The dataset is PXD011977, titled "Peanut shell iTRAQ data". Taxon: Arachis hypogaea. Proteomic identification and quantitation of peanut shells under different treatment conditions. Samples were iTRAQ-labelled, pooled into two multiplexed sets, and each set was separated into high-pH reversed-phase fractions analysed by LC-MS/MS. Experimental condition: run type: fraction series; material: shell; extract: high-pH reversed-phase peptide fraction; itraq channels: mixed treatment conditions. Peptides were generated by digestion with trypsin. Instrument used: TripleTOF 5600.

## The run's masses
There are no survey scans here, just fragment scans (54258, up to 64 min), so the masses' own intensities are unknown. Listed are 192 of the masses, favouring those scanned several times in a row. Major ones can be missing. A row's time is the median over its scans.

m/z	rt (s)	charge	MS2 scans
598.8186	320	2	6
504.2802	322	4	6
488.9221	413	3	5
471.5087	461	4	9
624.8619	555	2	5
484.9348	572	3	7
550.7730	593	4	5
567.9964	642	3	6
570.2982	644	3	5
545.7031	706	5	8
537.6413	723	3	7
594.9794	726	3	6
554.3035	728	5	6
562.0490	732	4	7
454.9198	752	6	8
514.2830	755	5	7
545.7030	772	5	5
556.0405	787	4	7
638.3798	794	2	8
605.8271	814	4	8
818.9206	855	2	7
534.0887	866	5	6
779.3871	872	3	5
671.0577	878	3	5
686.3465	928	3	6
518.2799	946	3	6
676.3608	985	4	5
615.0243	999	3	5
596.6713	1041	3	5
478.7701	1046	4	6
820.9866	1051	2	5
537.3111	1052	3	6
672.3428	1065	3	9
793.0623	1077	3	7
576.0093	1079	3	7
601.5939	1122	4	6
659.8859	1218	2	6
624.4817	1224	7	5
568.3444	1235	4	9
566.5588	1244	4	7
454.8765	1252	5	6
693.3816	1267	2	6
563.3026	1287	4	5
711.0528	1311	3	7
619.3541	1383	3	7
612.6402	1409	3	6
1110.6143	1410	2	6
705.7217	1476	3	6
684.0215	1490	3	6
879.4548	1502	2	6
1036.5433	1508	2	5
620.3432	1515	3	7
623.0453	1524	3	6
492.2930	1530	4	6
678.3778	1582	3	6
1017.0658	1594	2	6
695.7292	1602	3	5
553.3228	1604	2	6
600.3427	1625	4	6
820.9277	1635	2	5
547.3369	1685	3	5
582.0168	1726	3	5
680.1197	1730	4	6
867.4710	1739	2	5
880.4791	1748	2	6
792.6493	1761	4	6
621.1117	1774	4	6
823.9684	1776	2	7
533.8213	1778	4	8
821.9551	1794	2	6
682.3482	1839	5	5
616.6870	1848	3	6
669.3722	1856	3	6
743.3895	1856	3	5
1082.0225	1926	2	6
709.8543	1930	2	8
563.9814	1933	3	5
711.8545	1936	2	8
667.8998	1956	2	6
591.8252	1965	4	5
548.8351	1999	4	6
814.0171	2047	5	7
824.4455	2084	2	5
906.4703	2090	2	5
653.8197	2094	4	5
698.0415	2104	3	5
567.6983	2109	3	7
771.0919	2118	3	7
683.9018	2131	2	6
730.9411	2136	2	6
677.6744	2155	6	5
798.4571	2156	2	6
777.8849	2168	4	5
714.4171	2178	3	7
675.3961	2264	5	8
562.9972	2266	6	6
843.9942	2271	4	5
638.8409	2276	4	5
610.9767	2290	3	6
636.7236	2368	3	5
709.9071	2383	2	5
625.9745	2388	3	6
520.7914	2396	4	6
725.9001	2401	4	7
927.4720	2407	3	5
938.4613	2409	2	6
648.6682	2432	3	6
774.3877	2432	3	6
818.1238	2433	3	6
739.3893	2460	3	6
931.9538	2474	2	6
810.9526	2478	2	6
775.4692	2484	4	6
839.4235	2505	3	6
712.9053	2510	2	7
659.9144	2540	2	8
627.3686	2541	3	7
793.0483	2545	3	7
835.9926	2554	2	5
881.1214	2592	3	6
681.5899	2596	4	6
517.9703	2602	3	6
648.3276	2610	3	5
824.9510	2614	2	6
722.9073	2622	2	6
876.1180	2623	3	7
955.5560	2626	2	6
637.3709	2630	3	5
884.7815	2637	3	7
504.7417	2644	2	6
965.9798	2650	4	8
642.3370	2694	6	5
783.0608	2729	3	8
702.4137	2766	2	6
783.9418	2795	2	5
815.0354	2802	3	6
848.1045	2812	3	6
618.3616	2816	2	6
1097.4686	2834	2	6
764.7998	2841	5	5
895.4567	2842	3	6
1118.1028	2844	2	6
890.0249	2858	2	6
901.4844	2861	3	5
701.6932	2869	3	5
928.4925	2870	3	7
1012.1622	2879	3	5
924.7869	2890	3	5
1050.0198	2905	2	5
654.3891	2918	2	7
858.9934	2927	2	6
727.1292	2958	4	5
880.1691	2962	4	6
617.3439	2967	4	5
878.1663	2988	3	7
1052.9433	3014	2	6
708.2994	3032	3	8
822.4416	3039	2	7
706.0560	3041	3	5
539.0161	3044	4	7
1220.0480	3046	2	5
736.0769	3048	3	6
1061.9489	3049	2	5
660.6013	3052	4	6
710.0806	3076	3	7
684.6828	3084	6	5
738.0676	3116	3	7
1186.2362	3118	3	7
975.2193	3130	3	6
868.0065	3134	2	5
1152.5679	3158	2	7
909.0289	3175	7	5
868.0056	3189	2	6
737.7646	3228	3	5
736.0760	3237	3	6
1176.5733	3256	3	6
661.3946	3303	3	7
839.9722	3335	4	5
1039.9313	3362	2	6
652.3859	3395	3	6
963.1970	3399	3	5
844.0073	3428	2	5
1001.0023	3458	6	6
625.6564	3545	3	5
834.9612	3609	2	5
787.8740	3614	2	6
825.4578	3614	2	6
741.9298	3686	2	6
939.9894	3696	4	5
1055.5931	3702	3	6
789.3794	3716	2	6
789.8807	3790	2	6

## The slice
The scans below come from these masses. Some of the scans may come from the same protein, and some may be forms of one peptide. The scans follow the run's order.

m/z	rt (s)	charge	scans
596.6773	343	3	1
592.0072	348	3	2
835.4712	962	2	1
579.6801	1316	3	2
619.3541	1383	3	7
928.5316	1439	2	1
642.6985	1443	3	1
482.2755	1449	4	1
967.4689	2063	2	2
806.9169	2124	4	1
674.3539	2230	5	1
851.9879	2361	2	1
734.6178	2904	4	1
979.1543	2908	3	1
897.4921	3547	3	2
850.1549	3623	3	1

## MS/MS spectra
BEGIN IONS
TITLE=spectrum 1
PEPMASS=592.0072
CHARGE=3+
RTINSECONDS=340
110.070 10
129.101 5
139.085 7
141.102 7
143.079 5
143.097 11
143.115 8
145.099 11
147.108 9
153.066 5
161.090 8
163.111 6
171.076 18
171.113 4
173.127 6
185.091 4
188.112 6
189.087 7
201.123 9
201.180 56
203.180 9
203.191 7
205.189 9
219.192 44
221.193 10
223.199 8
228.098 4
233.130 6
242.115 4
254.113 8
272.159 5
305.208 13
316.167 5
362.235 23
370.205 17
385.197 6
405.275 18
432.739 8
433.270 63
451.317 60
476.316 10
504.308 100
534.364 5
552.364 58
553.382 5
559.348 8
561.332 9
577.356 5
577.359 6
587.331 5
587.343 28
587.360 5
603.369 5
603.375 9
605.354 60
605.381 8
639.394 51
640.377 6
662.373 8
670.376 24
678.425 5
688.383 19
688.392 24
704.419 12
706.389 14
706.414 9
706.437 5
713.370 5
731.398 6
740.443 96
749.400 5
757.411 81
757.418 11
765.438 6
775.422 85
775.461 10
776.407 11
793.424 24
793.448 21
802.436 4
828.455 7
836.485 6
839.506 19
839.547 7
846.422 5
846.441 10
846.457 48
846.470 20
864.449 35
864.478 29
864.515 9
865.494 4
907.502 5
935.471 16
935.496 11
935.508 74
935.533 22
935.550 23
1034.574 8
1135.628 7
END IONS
Assignments: 451.317: y1 +K(itraq8); 552.364: y2 +T; 639.394: y3 +S; 740.443: y4 +T; 839.506: y5 +V; 362.235: b1 +(itraq8)-G; 433.270: b2 +A; 504.308: b3 +A; 605.354: b4 +T; 706.414: b5 +T; 793.424: b6 +S; 864.478: b7 +A; 935.508: b8 +A; 1034.574: b9 +V; 1135.628: b10 +T; 534.364: y2-H2O; 662.373: y11-H2O++; 587.343: b4-H2O; 688.392: b5-H2O; 775.422: b6-H2O; 846.457: b7-H2O; 405.275: a2; 476.316: a3; 577.359: a4; 765.438: a6; 161.090: internal TS-CO; 171.076: internal TS-H2O; 171.113: internal AV; 173.127: internal VT-CO; 189.087: internal TS; 201.123: internal VT; 272.159: internal AVT
Best candidate: (itraq8)-GAATTSAAVTSTK(itraq8), very high
Source protein: Phospho-2-dehydro-3-deoxyheptonate aldolase (Ahy_B10g101915, A0A444X0M0)

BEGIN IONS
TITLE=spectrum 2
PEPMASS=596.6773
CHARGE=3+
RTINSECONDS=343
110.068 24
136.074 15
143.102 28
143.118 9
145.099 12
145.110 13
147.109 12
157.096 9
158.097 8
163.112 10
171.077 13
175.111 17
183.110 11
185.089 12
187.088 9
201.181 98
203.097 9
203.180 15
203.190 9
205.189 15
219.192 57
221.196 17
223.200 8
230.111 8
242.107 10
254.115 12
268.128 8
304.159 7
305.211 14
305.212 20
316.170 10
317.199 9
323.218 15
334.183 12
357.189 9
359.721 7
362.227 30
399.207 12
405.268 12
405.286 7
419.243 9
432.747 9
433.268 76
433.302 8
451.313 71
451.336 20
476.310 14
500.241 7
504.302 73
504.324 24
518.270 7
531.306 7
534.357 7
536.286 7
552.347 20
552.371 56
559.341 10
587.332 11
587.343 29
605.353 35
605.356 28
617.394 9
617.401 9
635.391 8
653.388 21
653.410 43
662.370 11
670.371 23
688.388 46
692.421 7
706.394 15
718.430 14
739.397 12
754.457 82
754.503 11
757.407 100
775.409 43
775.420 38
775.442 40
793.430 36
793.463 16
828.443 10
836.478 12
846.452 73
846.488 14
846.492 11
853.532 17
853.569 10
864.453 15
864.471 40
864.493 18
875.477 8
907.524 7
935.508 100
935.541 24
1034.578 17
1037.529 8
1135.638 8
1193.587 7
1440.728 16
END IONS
Assignments: 451.313: y1 +K(itraq8); 552.371: y2 +T; 653.410: y3 +T; 754.457: y4 +T; 853.532: y5 +V; 362.227: b1 +(itraq8)-G; 433.268: b2 +A; 504.302: b3 +A; 605.356: b4 +T; 706.394: b5 +T; 793.430: b6 +S; 864.471: b7 +A; 935.508: b8 +A; 1034.578: b9 +V; 1135.638: b10 +T; 534.357: y2-H2O; 635.391: y3-H2O; 907.524: y6-NH3; 587.343: b4-H2O; 688.388: b5-H2O; 775.420: b6-H2O; 846.452: b7-H2O; 405.268: a2; 476.310: a3; 836.478: a7; 230.111: internal SAA; 305.211: cleaved tag
Best candidate: (itraq8)-GAATTSAAVTTTK(itraq8), very high
Source protein: a variant or close relative of Phospho-2-dehydro-3-deoxyheptonate aldolase (Ahy_B10g101915, A0A444X0M0)

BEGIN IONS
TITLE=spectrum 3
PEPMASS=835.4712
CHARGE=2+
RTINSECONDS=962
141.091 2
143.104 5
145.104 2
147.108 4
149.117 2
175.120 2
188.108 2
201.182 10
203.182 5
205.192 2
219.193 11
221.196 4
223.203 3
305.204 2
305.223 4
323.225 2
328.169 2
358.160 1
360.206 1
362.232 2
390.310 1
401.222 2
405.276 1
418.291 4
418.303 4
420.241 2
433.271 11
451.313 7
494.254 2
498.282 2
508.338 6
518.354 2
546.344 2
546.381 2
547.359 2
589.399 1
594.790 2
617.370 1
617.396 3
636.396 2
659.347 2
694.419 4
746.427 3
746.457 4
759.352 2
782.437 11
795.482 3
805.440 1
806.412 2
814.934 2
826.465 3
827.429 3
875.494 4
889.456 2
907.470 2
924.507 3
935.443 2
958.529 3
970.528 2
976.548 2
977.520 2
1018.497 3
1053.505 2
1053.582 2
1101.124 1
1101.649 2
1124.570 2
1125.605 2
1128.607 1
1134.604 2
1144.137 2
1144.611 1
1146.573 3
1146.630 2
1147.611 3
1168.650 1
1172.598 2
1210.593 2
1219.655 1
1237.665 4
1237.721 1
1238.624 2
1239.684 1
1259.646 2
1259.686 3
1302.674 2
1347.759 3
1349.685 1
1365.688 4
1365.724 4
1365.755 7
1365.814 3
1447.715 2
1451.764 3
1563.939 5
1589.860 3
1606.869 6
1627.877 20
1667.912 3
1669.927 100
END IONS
Assignments: 451.313: y1 +K(itraq8); 508.338: y2 +G; 694.419: y3 +W; 795.482: y4 +T; 924.507: y5 +E; 1124.570: y7 +AE; 1237.665: y8 +L; 433.271: b1 +(itraq8)-Q; 617.396: b3 +LA; 746.427: b4 +E; 875.494: b5 +E; 907.470: y5-NH3; 1219.655: y8-H2O; 958.529: b6-H2O; 1144.611: b7-H2O; 405.276: a1; 518.354: a2; 589.399: a3; 826.465: p-H2O++; 1669.927: p
Best candidate: (itraq8)-QLAEETWGK(itraq8), very high
Source protein: Calreticulin (Ahy_A09g044816, A0A445BKU9)

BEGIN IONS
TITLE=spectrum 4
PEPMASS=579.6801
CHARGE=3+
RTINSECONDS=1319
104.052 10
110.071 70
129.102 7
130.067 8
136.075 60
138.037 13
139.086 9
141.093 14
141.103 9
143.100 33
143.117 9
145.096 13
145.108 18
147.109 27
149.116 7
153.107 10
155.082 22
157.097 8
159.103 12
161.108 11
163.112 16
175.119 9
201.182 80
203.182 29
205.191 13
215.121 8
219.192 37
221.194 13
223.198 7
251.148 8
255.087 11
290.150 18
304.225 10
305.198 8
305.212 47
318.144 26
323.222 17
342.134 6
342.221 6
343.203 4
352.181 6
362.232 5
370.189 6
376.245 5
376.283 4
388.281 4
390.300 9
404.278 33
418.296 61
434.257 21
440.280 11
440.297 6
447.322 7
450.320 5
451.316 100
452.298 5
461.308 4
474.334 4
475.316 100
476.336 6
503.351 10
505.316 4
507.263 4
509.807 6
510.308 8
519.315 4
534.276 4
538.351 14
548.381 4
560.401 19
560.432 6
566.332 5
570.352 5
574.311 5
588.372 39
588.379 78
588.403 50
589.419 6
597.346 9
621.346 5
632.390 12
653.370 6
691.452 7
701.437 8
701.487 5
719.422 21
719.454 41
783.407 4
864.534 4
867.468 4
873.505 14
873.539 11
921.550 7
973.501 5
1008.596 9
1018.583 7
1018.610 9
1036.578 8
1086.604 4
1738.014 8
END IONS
Assignments: 451.316: y1 +K(itraq8); 538.351: y2 +S; 440.280: y5++ +DII; 1008.596: y6 +E; 404.278: b1 +(itraq8)-V; 503.351: b2 +V; 632.390: b3 +E; 973.501: b6 +PED; 1086.604: b7 +I; 376.283: a1; 305.212: cleaved tag
Best candidate: (itraq8)-VVEPEDIISK(itraq8), high / (itraq8)-IGIMPGYIHK(itraq8), very low
The fragments do not clearly separate these candidates.
Source protein: Selenium-binding protein (Ahy_B03g068764, A0A445AAR7)

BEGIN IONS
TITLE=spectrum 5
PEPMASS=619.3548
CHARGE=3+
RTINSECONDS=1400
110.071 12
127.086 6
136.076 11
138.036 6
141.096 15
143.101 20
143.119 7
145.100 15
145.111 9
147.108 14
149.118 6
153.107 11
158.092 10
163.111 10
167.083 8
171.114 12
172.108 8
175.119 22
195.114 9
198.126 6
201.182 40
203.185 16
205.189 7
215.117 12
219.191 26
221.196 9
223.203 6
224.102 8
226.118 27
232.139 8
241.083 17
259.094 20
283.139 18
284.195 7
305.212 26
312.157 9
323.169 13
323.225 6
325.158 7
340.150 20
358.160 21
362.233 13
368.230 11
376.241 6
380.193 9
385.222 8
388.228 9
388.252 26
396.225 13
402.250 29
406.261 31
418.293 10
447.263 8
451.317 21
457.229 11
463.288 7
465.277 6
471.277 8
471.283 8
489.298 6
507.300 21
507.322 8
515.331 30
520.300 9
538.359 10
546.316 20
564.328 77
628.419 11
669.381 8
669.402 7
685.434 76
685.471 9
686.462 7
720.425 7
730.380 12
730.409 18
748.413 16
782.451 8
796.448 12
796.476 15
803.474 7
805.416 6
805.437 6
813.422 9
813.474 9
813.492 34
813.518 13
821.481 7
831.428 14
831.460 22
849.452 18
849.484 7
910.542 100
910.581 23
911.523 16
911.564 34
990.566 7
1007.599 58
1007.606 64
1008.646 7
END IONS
Assignments: 175.119: y1 +R; 232.139: y2 +G; 402.250: y4 +GL; 515.331: y5 +L; 628.419: y6 +L; 685.434: y7 +G; 813.492: y8 +Q; 910.542: y9 +P; 1007.599: y10 +P; 406.261: b1 +(itraq8)-T; 507.300: b2 +T; 564.328: b3 +G; 748.413: b5 +PS; 849.452: b6 +T; 158.092: y1-NH3; 215.117: y2-NH3; 385.222: y4-NH3; 796.476: y8-NH3; 447.263: y9-NH3++; 990.566: y10-NH3; 489.298: b2-H2O; 546.316: b3-H2O; 730.409: b5-H2O; 831.460: b6-H2O; 143.119: internal GL-CO; 171.114: internal GL; 195.114: internal PP; 198.126: internal PQ-CO; 226.118: internal PQ; 283.139: internal PQG; 284.195: internal GLL; 323.169: internal PPQ; 380.193: internal PPQG; 396.225: internal PQGL; 305.212: cleaved tag
Best candidate: (itraq8)-TTGPSTPPQGLLGLGR, very high
Source protein: Peptidase A1 domain-containing protein (Ahy_B10g106266, A0A444XAD6)

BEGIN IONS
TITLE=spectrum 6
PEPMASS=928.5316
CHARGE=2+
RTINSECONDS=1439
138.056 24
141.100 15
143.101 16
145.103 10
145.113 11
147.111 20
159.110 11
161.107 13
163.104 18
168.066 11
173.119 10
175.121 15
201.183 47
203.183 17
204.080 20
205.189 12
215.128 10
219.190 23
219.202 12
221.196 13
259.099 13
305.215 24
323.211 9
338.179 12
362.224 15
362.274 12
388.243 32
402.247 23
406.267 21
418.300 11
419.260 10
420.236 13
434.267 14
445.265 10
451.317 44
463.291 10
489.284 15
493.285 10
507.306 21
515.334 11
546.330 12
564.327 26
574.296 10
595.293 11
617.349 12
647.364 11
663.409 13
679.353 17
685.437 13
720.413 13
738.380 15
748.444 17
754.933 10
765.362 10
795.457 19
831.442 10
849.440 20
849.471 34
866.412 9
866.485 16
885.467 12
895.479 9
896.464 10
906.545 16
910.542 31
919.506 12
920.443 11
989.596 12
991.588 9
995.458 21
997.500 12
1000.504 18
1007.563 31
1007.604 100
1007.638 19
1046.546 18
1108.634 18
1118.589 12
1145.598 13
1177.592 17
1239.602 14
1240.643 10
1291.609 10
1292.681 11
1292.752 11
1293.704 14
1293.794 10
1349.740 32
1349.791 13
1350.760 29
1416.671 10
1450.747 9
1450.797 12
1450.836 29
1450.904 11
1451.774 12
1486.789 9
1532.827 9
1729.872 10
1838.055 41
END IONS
The same neutral mass as scan 5, at another charge. Recurring here: scan 5's b3, b6, y1, y4, y5, y7, y9 and y10.
Assignments: 175.121: y1 +R; 402.247: y4 +GLG; 515.334: y5 +L; 685.437: y7 +GL; 910.542: y9 +PQ; 1007.604: y10 +P; 1108.634: y11 +T; 1292.752: y13 +PS; 1349.740: y14 +G; 1450.797: y15 +T; 406.267: b1 +(itraq8)-T; 507.306: b2 +T; 564.327: b3 +G; 849.471: b6 +PST; 831.442: b6-H2O; 305.215: cleaved tag
Best candidate: (itraq8)-TTGPSTPPQGLLGLGR, very high
Source protein: Peptidase A1 domain-containing protein (Ahy_B10g106266, A0A444XAD6)

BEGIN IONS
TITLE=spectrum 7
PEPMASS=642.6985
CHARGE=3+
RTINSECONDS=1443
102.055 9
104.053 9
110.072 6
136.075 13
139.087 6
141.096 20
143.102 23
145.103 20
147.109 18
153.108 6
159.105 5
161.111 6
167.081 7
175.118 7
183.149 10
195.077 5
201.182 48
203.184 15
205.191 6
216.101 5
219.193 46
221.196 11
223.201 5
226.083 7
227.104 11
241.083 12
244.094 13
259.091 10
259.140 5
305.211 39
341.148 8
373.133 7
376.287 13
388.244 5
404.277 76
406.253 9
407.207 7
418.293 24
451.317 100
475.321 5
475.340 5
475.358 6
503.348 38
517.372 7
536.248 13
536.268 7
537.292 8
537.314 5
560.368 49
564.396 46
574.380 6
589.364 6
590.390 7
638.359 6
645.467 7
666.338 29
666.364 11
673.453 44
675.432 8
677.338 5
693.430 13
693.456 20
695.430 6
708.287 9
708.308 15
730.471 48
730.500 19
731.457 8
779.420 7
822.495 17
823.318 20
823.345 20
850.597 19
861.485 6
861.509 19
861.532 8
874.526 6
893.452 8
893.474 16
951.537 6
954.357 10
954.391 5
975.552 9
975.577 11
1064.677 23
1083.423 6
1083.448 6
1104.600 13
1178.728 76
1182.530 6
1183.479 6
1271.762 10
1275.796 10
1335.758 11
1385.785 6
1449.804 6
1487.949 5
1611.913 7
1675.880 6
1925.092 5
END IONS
Assignments: 451.317: y1 +K(itraq8); 564.396: y2 +L; 693.456: y3 +E; 822.495: y4 +E; 951.537: y5 +E; 404.277: b1 +(itraq8)-V; 503.348: b2 +V; 560.368: b3 +G; 673.453: b4 +L; 730.471: b5 +G; 861.509: b6 +M; 975.552: b7 +N; 1104.600: b8 +E; 675.432: y3-H2O; 376.287: a1; 475.358: a2; 373.133: internal NEE; 102.055: E immonium; 104.053: M immonium; 305.211: cleaved tag
Best candidate: (itraq8)-VVGLGMNEEELK(itraq8), very high
Source protein: Methyltransferase type 11 domain-containing protein (Ahy_A05g023365, A0A445D3B2)

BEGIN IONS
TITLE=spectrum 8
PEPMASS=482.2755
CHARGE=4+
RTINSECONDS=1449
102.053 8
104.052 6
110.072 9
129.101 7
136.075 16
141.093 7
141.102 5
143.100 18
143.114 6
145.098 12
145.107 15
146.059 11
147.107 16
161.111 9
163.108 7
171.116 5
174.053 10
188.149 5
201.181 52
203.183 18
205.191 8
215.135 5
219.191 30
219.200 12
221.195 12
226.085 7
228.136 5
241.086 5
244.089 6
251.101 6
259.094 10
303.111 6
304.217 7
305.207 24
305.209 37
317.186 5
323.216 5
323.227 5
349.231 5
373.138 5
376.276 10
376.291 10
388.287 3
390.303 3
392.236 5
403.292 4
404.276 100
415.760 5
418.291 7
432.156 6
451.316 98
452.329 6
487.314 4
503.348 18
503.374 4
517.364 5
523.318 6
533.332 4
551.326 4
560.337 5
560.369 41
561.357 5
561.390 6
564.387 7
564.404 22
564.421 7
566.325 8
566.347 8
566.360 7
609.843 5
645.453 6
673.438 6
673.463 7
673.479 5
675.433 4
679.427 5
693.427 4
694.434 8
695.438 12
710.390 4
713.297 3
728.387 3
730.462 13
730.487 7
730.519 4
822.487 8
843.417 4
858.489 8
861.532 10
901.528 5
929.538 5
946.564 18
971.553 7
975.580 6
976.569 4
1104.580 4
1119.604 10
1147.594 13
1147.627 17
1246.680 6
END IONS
The same neutral mass as scan 7, at another charge and at about the same time. The peaks in common include that scan's b1, b2, b3, b4, b5, y1, y2 and y4.
Assignments: 451.316: y1 +K(itraq8); 564.404: y2 +L; 822.487: y4 +EE; 404.276: b1 +(itraq8)-V; 503.348: b2 +V; 560.369: b3 +G; 673.463: b4 +L; 730.487: b5 +G; 861.532: b6 +M; 675.433: y3-H2O; 376.291: a1; 228.136: internal GLG; 303.111: internal GMN; 373.138: internal NEE; 432.156: internal GMNE; 104.052: M immonium
Best candidate: (itraq8)-VVGLGMNEEELK(itraq8), very high
Source protein: Methyltransferase type 11 domain-containing protein (Ahy_A05g023365, A0A445D3B2)

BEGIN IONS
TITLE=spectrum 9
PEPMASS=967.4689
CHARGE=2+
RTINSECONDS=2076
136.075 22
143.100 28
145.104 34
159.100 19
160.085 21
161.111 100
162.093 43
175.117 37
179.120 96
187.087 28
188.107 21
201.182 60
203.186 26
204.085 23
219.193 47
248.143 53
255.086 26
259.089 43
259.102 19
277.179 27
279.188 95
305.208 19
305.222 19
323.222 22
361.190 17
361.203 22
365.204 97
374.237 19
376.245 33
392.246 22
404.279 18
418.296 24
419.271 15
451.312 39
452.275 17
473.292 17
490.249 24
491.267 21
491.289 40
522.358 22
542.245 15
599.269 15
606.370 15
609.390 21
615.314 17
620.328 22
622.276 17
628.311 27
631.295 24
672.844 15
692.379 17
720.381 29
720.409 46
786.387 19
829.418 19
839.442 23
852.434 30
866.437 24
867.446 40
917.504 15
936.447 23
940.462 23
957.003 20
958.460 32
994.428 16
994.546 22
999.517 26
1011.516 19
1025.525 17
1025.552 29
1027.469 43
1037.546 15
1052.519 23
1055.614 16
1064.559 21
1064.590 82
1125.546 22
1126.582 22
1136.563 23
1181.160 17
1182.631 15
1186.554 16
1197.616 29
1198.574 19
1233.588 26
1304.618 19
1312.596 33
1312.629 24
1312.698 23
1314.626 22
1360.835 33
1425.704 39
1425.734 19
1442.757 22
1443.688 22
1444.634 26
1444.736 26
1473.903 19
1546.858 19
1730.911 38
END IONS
Assignments: 175.117: y1 +R; 361.203: y2 +W; 490.249: y3 +E; 1186.554: y9; 1314.626: y10 +Q; 1443.688: y11 +E; 376.245: b1 +(itraq8)-A; 491.267: b2 +D; 620.328: b3 +E; 1198.574: b8-H2O; 1312.629: b9-NH3; 958.460: p-H2O++; 136.075: Y immonium
Best candidate: (itraq8)-ADEQGYFTLDEWR, low
Source protein: Defective in cullin neddylation protein (Ahy_A09g046678, A0A445BQL5), if the peptide is right

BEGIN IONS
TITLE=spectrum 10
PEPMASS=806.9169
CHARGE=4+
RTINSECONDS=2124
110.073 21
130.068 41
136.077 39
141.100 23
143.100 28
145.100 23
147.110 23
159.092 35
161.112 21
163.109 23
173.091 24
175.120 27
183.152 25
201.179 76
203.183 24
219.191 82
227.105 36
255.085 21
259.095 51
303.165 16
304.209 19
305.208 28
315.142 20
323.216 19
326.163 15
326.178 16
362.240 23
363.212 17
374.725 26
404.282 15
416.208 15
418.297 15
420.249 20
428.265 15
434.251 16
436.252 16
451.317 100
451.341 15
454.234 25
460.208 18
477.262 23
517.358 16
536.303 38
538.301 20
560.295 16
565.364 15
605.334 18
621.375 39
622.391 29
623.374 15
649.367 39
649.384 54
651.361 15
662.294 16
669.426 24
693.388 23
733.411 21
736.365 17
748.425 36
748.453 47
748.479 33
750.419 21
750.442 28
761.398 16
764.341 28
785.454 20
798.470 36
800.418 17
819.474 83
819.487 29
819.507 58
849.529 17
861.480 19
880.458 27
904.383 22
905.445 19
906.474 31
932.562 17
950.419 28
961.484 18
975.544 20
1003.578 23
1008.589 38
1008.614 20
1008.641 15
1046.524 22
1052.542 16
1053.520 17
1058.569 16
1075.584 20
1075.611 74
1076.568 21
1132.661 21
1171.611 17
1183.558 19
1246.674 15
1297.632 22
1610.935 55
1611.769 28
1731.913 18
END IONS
Assignments: 451.317: y1 +K(itraq8); 565.364: y2 +N; 622.391: y3 +G; 750.442: y4 +Q; 1075.611: y7 +PEV; 538.301: y7++; 362.240: b1 +(itraq8)-G; 536.303: b3 +SS; 649.384: b4 +I; 748.453: b5 +V; 819.487: b6 +A; 932.562: b7 +I; 1132.661: b9 +AE; 733.411: y4-NH3; 1058.569: y7-NH3; 454.234: internal PEVQ; 159.092: W immonium
Best candidate: (itraq8)-GSSIVAIAEDGN(deam)TWQSEVPEVQGNK(itraq8), moderate / (itraq8)-GSSIVAIAEDGNTWQ(deam)SEVPEVQGNK(itraq8), very low / (itraq8)-GSSIVAIAEDGNTWQSEVPEVQGNK(itraq8) picked at isotope +1, very low
A deamidated peptide is hard to tell from a heavier isotope of the unmodified one.
Source protein: Selenium-binding protein (Ahy_B03g068764, A0A445AAR7)

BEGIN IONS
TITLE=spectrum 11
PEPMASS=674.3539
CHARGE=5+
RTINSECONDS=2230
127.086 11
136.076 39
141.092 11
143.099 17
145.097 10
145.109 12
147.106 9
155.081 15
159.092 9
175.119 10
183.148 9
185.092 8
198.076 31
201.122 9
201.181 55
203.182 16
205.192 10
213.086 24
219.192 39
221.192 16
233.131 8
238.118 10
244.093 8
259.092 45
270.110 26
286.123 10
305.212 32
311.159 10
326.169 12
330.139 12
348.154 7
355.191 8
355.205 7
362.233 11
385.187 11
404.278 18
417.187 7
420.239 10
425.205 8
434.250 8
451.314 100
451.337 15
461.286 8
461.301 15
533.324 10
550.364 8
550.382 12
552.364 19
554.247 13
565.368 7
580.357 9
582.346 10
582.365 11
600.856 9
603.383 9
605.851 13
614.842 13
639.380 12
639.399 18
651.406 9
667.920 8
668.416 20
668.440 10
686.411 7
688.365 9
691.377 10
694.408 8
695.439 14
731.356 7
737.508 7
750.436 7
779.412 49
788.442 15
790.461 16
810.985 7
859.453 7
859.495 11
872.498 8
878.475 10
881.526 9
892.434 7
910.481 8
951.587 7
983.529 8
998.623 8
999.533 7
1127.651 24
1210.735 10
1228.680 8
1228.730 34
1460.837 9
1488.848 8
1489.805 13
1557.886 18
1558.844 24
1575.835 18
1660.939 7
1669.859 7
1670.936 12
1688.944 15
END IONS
Assignments: 451.314: y1 +K(itraq8); 552.364: y2 +T; 639.399: y3 +S; 859.495: y5 +GY; 737.508: b1 +(itraq8)-K(itraq8); 998.623: b4 +FGG; 1127.651: b5 +E; 1228.730: b6 +T; 1488.848: b8 +PY; 1575.835: b9 +S; 788.442: b9++; 1688.944: b10 +I; 910.481: b11++ +M; 605.851: b6-H2O++; 1558.844: b9-NH3; 1670.936: b10-H2O; 1460.837: a8; 1660.939: a10; 244.093: internal GGE; 270.110: internal GPD; 326.169: internal PDI; 348.154: internal PYS; 136.076: Y immonium; 305.212: cleaved tag
Best candidate: (itraq8)-K(itraq8)FGGETPYSIMFGPDIC(cam)GYSTK(itraq8), very high
Source protein: Calreticulin (Ahy_A09g044816, A0A445BKU9)

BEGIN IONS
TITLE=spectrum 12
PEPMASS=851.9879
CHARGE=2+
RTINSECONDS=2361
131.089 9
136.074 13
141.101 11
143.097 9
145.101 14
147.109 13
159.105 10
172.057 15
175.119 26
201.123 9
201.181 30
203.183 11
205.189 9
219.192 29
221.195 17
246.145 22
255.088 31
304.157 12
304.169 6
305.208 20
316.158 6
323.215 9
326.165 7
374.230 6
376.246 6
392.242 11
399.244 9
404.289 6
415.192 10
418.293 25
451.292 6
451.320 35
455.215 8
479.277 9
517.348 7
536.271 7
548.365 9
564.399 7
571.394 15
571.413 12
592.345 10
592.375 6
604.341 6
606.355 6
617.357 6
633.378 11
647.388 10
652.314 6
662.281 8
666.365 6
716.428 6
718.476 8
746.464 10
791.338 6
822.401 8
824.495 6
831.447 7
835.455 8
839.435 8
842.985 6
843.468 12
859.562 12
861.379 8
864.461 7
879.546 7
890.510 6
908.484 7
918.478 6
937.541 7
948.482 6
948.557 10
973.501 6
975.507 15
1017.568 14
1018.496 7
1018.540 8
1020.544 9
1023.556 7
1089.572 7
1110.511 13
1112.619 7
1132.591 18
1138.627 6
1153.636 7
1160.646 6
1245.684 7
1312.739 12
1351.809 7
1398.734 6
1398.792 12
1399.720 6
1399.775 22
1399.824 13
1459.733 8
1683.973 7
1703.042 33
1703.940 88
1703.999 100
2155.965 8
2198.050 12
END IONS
Assignments: 175.119: y1 +R; 571.394: y5; 948.557: y8 +YVN(deam); 392.242: b1 +(itraq8)-S; 479.277: b2 +S; 918.478: b5 +LYY; 1017.568: b6 +V; 1132.591: b7 +N(deam); 1245.684: b8 +L; 604.341: y10-NH3++; 1398.734: b10-NH3; 842.985: p-H2O++; 843.468: p-NH3++; 136.074: Y immonium
Best candidate: (itraq8)-SSLYYVN(deam)LVAIR, moderate
Source protein: Peptidase A1 domain-containing protein (Ahy_B10g106266, A0A444XAD6), if the peptide is right

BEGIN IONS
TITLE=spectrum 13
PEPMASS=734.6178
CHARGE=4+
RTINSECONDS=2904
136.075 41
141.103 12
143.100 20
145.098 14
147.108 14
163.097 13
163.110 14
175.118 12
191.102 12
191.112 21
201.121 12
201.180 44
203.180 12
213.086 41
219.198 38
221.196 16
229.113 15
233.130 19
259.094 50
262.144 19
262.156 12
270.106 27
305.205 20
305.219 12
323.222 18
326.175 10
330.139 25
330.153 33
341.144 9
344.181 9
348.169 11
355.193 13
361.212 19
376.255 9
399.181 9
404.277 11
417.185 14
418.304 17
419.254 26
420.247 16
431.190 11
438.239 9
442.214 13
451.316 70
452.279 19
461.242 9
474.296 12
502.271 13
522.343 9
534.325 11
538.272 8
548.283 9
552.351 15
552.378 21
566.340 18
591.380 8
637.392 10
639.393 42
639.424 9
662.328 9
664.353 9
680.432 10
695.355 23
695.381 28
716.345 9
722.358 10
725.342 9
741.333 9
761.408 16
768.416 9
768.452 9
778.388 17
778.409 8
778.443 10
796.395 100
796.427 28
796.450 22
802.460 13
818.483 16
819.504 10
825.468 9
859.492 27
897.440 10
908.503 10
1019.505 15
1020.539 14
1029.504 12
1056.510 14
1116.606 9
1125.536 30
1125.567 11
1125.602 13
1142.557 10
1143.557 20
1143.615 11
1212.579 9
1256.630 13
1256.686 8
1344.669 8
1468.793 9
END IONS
Compared with scan 11, the neutral mass is about 432.29 Da lighter. Shared peaks include that scan's y1, y3 and y5. Shifted by that mass: scan 11's b5 to 695.355 (b4 here), b6 to 796.427 (b5 here), b9 to 1143.557 (b8 here), b10 to 1256.630 (b9 here).
Assignments: 451.316: y1 +K(itraq8); 639.393: y3 +ST; 802.460: y4 +Y; 859.492: y5 +G; 1019.505: y6 +C(cam); 1344.669: y9 +PDI; 452.279: b1 +(itraq8)-F; 695.355: b4 +GGE; 796.427: b5 +T; 1056.510: b7 +PY; 1143.557: b8 +S; 1256.630: b9 +I; 778.409: b5-H2O; 1125.567: b8-H2O; 768.416: a5; 270.106: internal GPD; 136.075: Y immonium
Best candidate: (itraq8)-FGGETPYSIMFGPDIC(cam)GYSTK(itraq8), very high
Source protein: Calreticulin (Ahy_A09g044816, A0A445BKU9)

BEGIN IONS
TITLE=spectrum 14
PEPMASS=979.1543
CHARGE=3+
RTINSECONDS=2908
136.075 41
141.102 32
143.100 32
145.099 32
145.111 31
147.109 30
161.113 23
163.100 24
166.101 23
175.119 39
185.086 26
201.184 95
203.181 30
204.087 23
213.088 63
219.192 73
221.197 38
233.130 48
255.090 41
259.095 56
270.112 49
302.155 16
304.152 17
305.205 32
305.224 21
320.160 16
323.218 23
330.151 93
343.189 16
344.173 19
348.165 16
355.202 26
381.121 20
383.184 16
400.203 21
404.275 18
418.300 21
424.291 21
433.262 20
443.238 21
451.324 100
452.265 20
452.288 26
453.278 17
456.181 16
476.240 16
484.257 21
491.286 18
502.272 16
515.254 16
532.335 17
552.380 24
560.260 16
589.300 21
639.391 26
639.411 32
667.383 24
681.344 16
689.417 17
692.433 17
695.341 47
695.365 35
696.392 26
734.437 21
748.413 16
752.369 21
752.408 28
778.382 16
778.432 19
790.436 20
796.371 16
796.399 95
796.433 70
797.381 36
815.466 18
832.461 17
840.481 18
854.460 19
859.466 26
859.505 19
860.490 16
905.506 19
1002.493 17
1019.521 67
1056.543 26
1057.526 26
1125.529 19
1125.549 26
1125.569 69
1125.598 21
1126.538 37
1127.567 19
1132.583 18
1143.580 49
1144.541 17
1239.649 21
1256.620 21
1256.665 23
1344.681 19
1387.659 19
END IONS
The same neutral mass as scan 13, at another charge and at about the same time. The peaks in common include scan 13's b1, b4, b8, y1, y3, y6 and y9.
Assignments: 451.324: y1 +K(itraq8); 639.391: y3 +ST; 859.466: y5 +GY; 1019.521: y6 +C(cam); 1132.583: y7 +I; 1344.681: y9 +PD; 452.288: b1 +(itraq8)-F; 695.365: b4 +GGE; 796.399: b5 +T; 1056.543: b7 +PY; 1143.580: b8 +S; 1256.665: b9 +I; 1002.493: y6-NH3; 491.286: b2-H2O; 1125.549: b8-H2O; 424.291: a1; 270.112: internal GPD; 136.075: Y immonium
Best candidate: (itraq8)-FGGETPYSIMFGPDIC(cam)GYSTK(itraq8), very high
Source protein: Calreticulin (Ahy_A09g044816, A0A445BKU9)

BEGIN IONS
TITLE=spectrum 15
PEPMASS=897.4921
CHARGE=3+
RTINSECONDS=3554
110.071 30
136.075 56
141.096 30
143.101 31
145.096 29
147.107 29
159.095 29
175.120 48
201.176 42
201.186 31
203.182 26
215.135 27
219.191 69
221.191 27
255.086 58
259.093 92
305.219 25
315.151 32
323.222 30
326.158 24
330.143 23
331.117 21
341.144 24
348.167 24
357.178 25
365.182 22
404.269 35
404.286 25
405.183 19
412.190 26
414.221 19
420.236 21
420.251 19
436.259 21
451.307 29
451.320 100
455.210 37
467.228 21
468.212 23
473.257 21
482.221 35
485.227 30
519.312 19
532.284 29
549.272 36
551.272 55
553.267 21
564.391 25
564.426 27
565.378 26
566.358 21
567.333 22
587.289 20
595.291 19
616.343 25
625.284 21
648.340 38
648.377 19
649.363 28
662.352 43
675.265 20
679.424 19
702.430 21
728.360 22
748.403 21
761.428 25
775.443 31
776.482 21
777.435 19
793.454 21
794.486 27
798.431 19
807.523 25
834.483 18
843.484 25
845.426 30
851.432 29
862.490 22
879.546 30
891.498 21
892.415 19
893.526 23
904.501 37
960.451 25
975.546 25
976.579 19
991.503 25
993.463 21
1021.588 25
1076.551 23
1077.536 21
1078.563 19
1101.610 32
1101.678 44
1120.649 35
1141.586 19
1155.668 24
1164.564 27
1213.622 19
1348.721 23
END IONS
Assignments: none made
Best candidate: unidentified

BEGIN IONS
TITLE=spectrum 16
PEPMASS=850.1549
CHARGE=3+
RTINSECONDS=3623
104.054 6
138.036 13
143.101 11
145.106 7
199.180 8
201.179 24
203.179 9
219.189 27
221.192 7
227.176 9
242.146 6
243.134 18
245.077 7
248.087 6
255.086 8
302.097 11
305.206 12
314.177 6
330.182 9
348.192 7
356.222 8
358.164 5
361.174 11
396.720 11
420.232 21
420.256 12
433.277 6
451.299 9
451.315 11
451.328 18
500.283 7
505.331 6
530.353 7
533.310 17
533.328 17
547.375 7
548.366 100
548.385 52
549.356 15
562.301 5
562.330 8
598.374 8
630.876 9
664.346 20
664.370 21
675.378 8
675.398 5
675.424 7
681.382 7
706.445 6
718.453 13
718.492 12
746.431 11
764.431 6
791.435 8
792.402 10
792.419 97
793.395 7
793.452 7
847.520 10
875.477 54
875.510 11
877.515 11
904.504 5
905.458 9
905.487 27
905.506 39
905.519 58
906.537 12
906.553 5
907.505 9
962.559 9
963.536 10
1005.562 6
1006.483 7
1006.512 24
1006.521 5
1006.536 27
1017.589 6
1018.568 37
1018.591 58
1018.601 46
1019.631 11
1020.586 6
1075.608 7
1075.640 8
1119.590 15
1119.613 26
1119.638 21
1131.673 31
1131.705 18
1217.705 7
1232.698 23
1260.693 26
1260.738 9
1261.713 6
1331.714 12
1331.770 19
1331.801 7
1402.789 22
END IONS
Assignments: 451.315: y1 +K(itraq8); 548.366: y2 +P; 847.520: y5 +EGL; 962.559: y6 +D; 1075.640: y7 +I; 1217.705: y9 +AA; 420.232: b1 +(itraq8)-D; 533.328: b2 +L; 664.370: b3 +M; 792.419: b4 +Q; 905.506: b5 +L; 1018.591: b6 +L; 1131.673: b7 +L; 1260.738: b8 +E; 1331.770: b9 +A; 1402.789: b10 +A; 505.331: a2; 764.431: a4; 877.515: a5; 302.097: internal DEG; 358.164: internal IDE; 104.054: M immonium
Best candidate: (itraq8)-DLMQLLLEAAAIDEGLPK(itraq8), very high
Source protein: Cytochrome P450 (Ahy_B10g104042, A0A444X4M9)

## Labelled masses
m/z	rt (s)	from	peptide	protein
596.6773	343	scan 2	(itraq8)-GAATTSAAVTTTK(itraq8)	a variant or close relative of Phospho-2-dehydro-3-deoxyheptonate aldolase (A0A444X0M0)
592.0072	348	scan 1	(itraq8)-GAATTSAAVTSTK(itraq8)	Phospho-2-dehydro-3-deoxyheptonate aldolase (A0A444X0M0)
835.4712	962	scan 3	(itraq8)-QLAEETWGK(itraq8)	Calreticulin (A0A445BKU9)
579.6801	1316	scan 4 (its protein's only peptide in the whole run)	(itraq8)-VVEPEDIISK(itraq8)	Selenium-binding protein (A0A445AAR7) (rests on one peptide)
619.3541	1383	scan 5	(itraq8)-TTGPSTPPQGLLGLGR	Peptidase A1 domain-containing protein (A0A444XAD6)
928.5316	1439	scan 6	(itraq8)-TTGPSTPPQGLLGLGR	Peptidase A1 domain-containing protein (A0A444XAD6)
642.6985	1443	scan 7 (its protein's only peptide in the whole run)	(itraq8)-VVGLGMNEEELK(itraq8)	Methyltransferase type 11 domain-containing protein (A0A445D3B2) (rests on one peptide)
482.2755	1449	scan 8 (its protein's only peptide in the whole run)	(itraq8)-VVGLGMNEEELK(itraq8)	Methyltransferase type 11 domain-containing protein (A0A445D3B2) (rests on one peptide)
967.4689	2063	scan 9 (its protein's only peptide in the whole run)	(itraq8)-ADEQGYFTLDEWR (uncertain)	Defective in cullin neddylation protein (A0A445BQL5), if the peptide is right (rests on one peptide)
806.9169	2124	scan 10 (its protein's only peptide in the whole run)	(itraq8)-GSSIVAIAEDGN(deam)TWQSEVPEVQGNK(itraq8) (uncertain)	Selenium-binding protein (A0A445AAR7) (rests on one peptide)
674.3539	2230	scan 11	(itraq8)-K(itraq8)FGGETPYSIMFGPDIC(cam)GYSTK(itraq8)	Calreticulin (A0A445BKU9)
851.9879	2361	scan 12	(itraq8)-SSLYYVN(deam)LVAIR (uncertain)	Peptidase A1 domain-containing protein (A0A444XAD6), if the peptide is right
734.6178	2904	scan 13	(itraq8)-FGGETPYSIMFGPDIC(cam)GYSTK(itraq8)	Calreticulin (A0A445BKU9)
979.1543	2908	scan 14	(itraq8)-FGGETPYSIMFGPDIC(cam)GYSTK(itraq8)	Calreticulin (A0A445BKU9)
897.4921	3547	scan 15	unknown	-
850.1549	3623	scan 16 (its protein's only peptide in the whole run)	(itraq8)-DLMQLLLEAAAIDEGLPK(itraq8)	Cytochrome P450 (A0A444X4M9) (rests on one peptide)

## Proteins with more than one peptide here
- Scans 1 and 2: 2 peptides of Phospho-2-dehydro-3-deoxyheptonate aldolase (Ahy_B10g101915, A0A444X0M0) or of its close relatives.
- Scans 3, 11, 13 and 14: 3 peptides of Calreticulin (Ahy_A09g044816, A0A445BKU9). These scans cover residues 126-147 and 347-355 of its 417 residues.
- Scans 4 and 10: 2 peptides of Selenium-binding protein (Ahy_B03g068764, A0A445AAR7). These scans cover residues 142-151 and 380-404 of its 494 residues.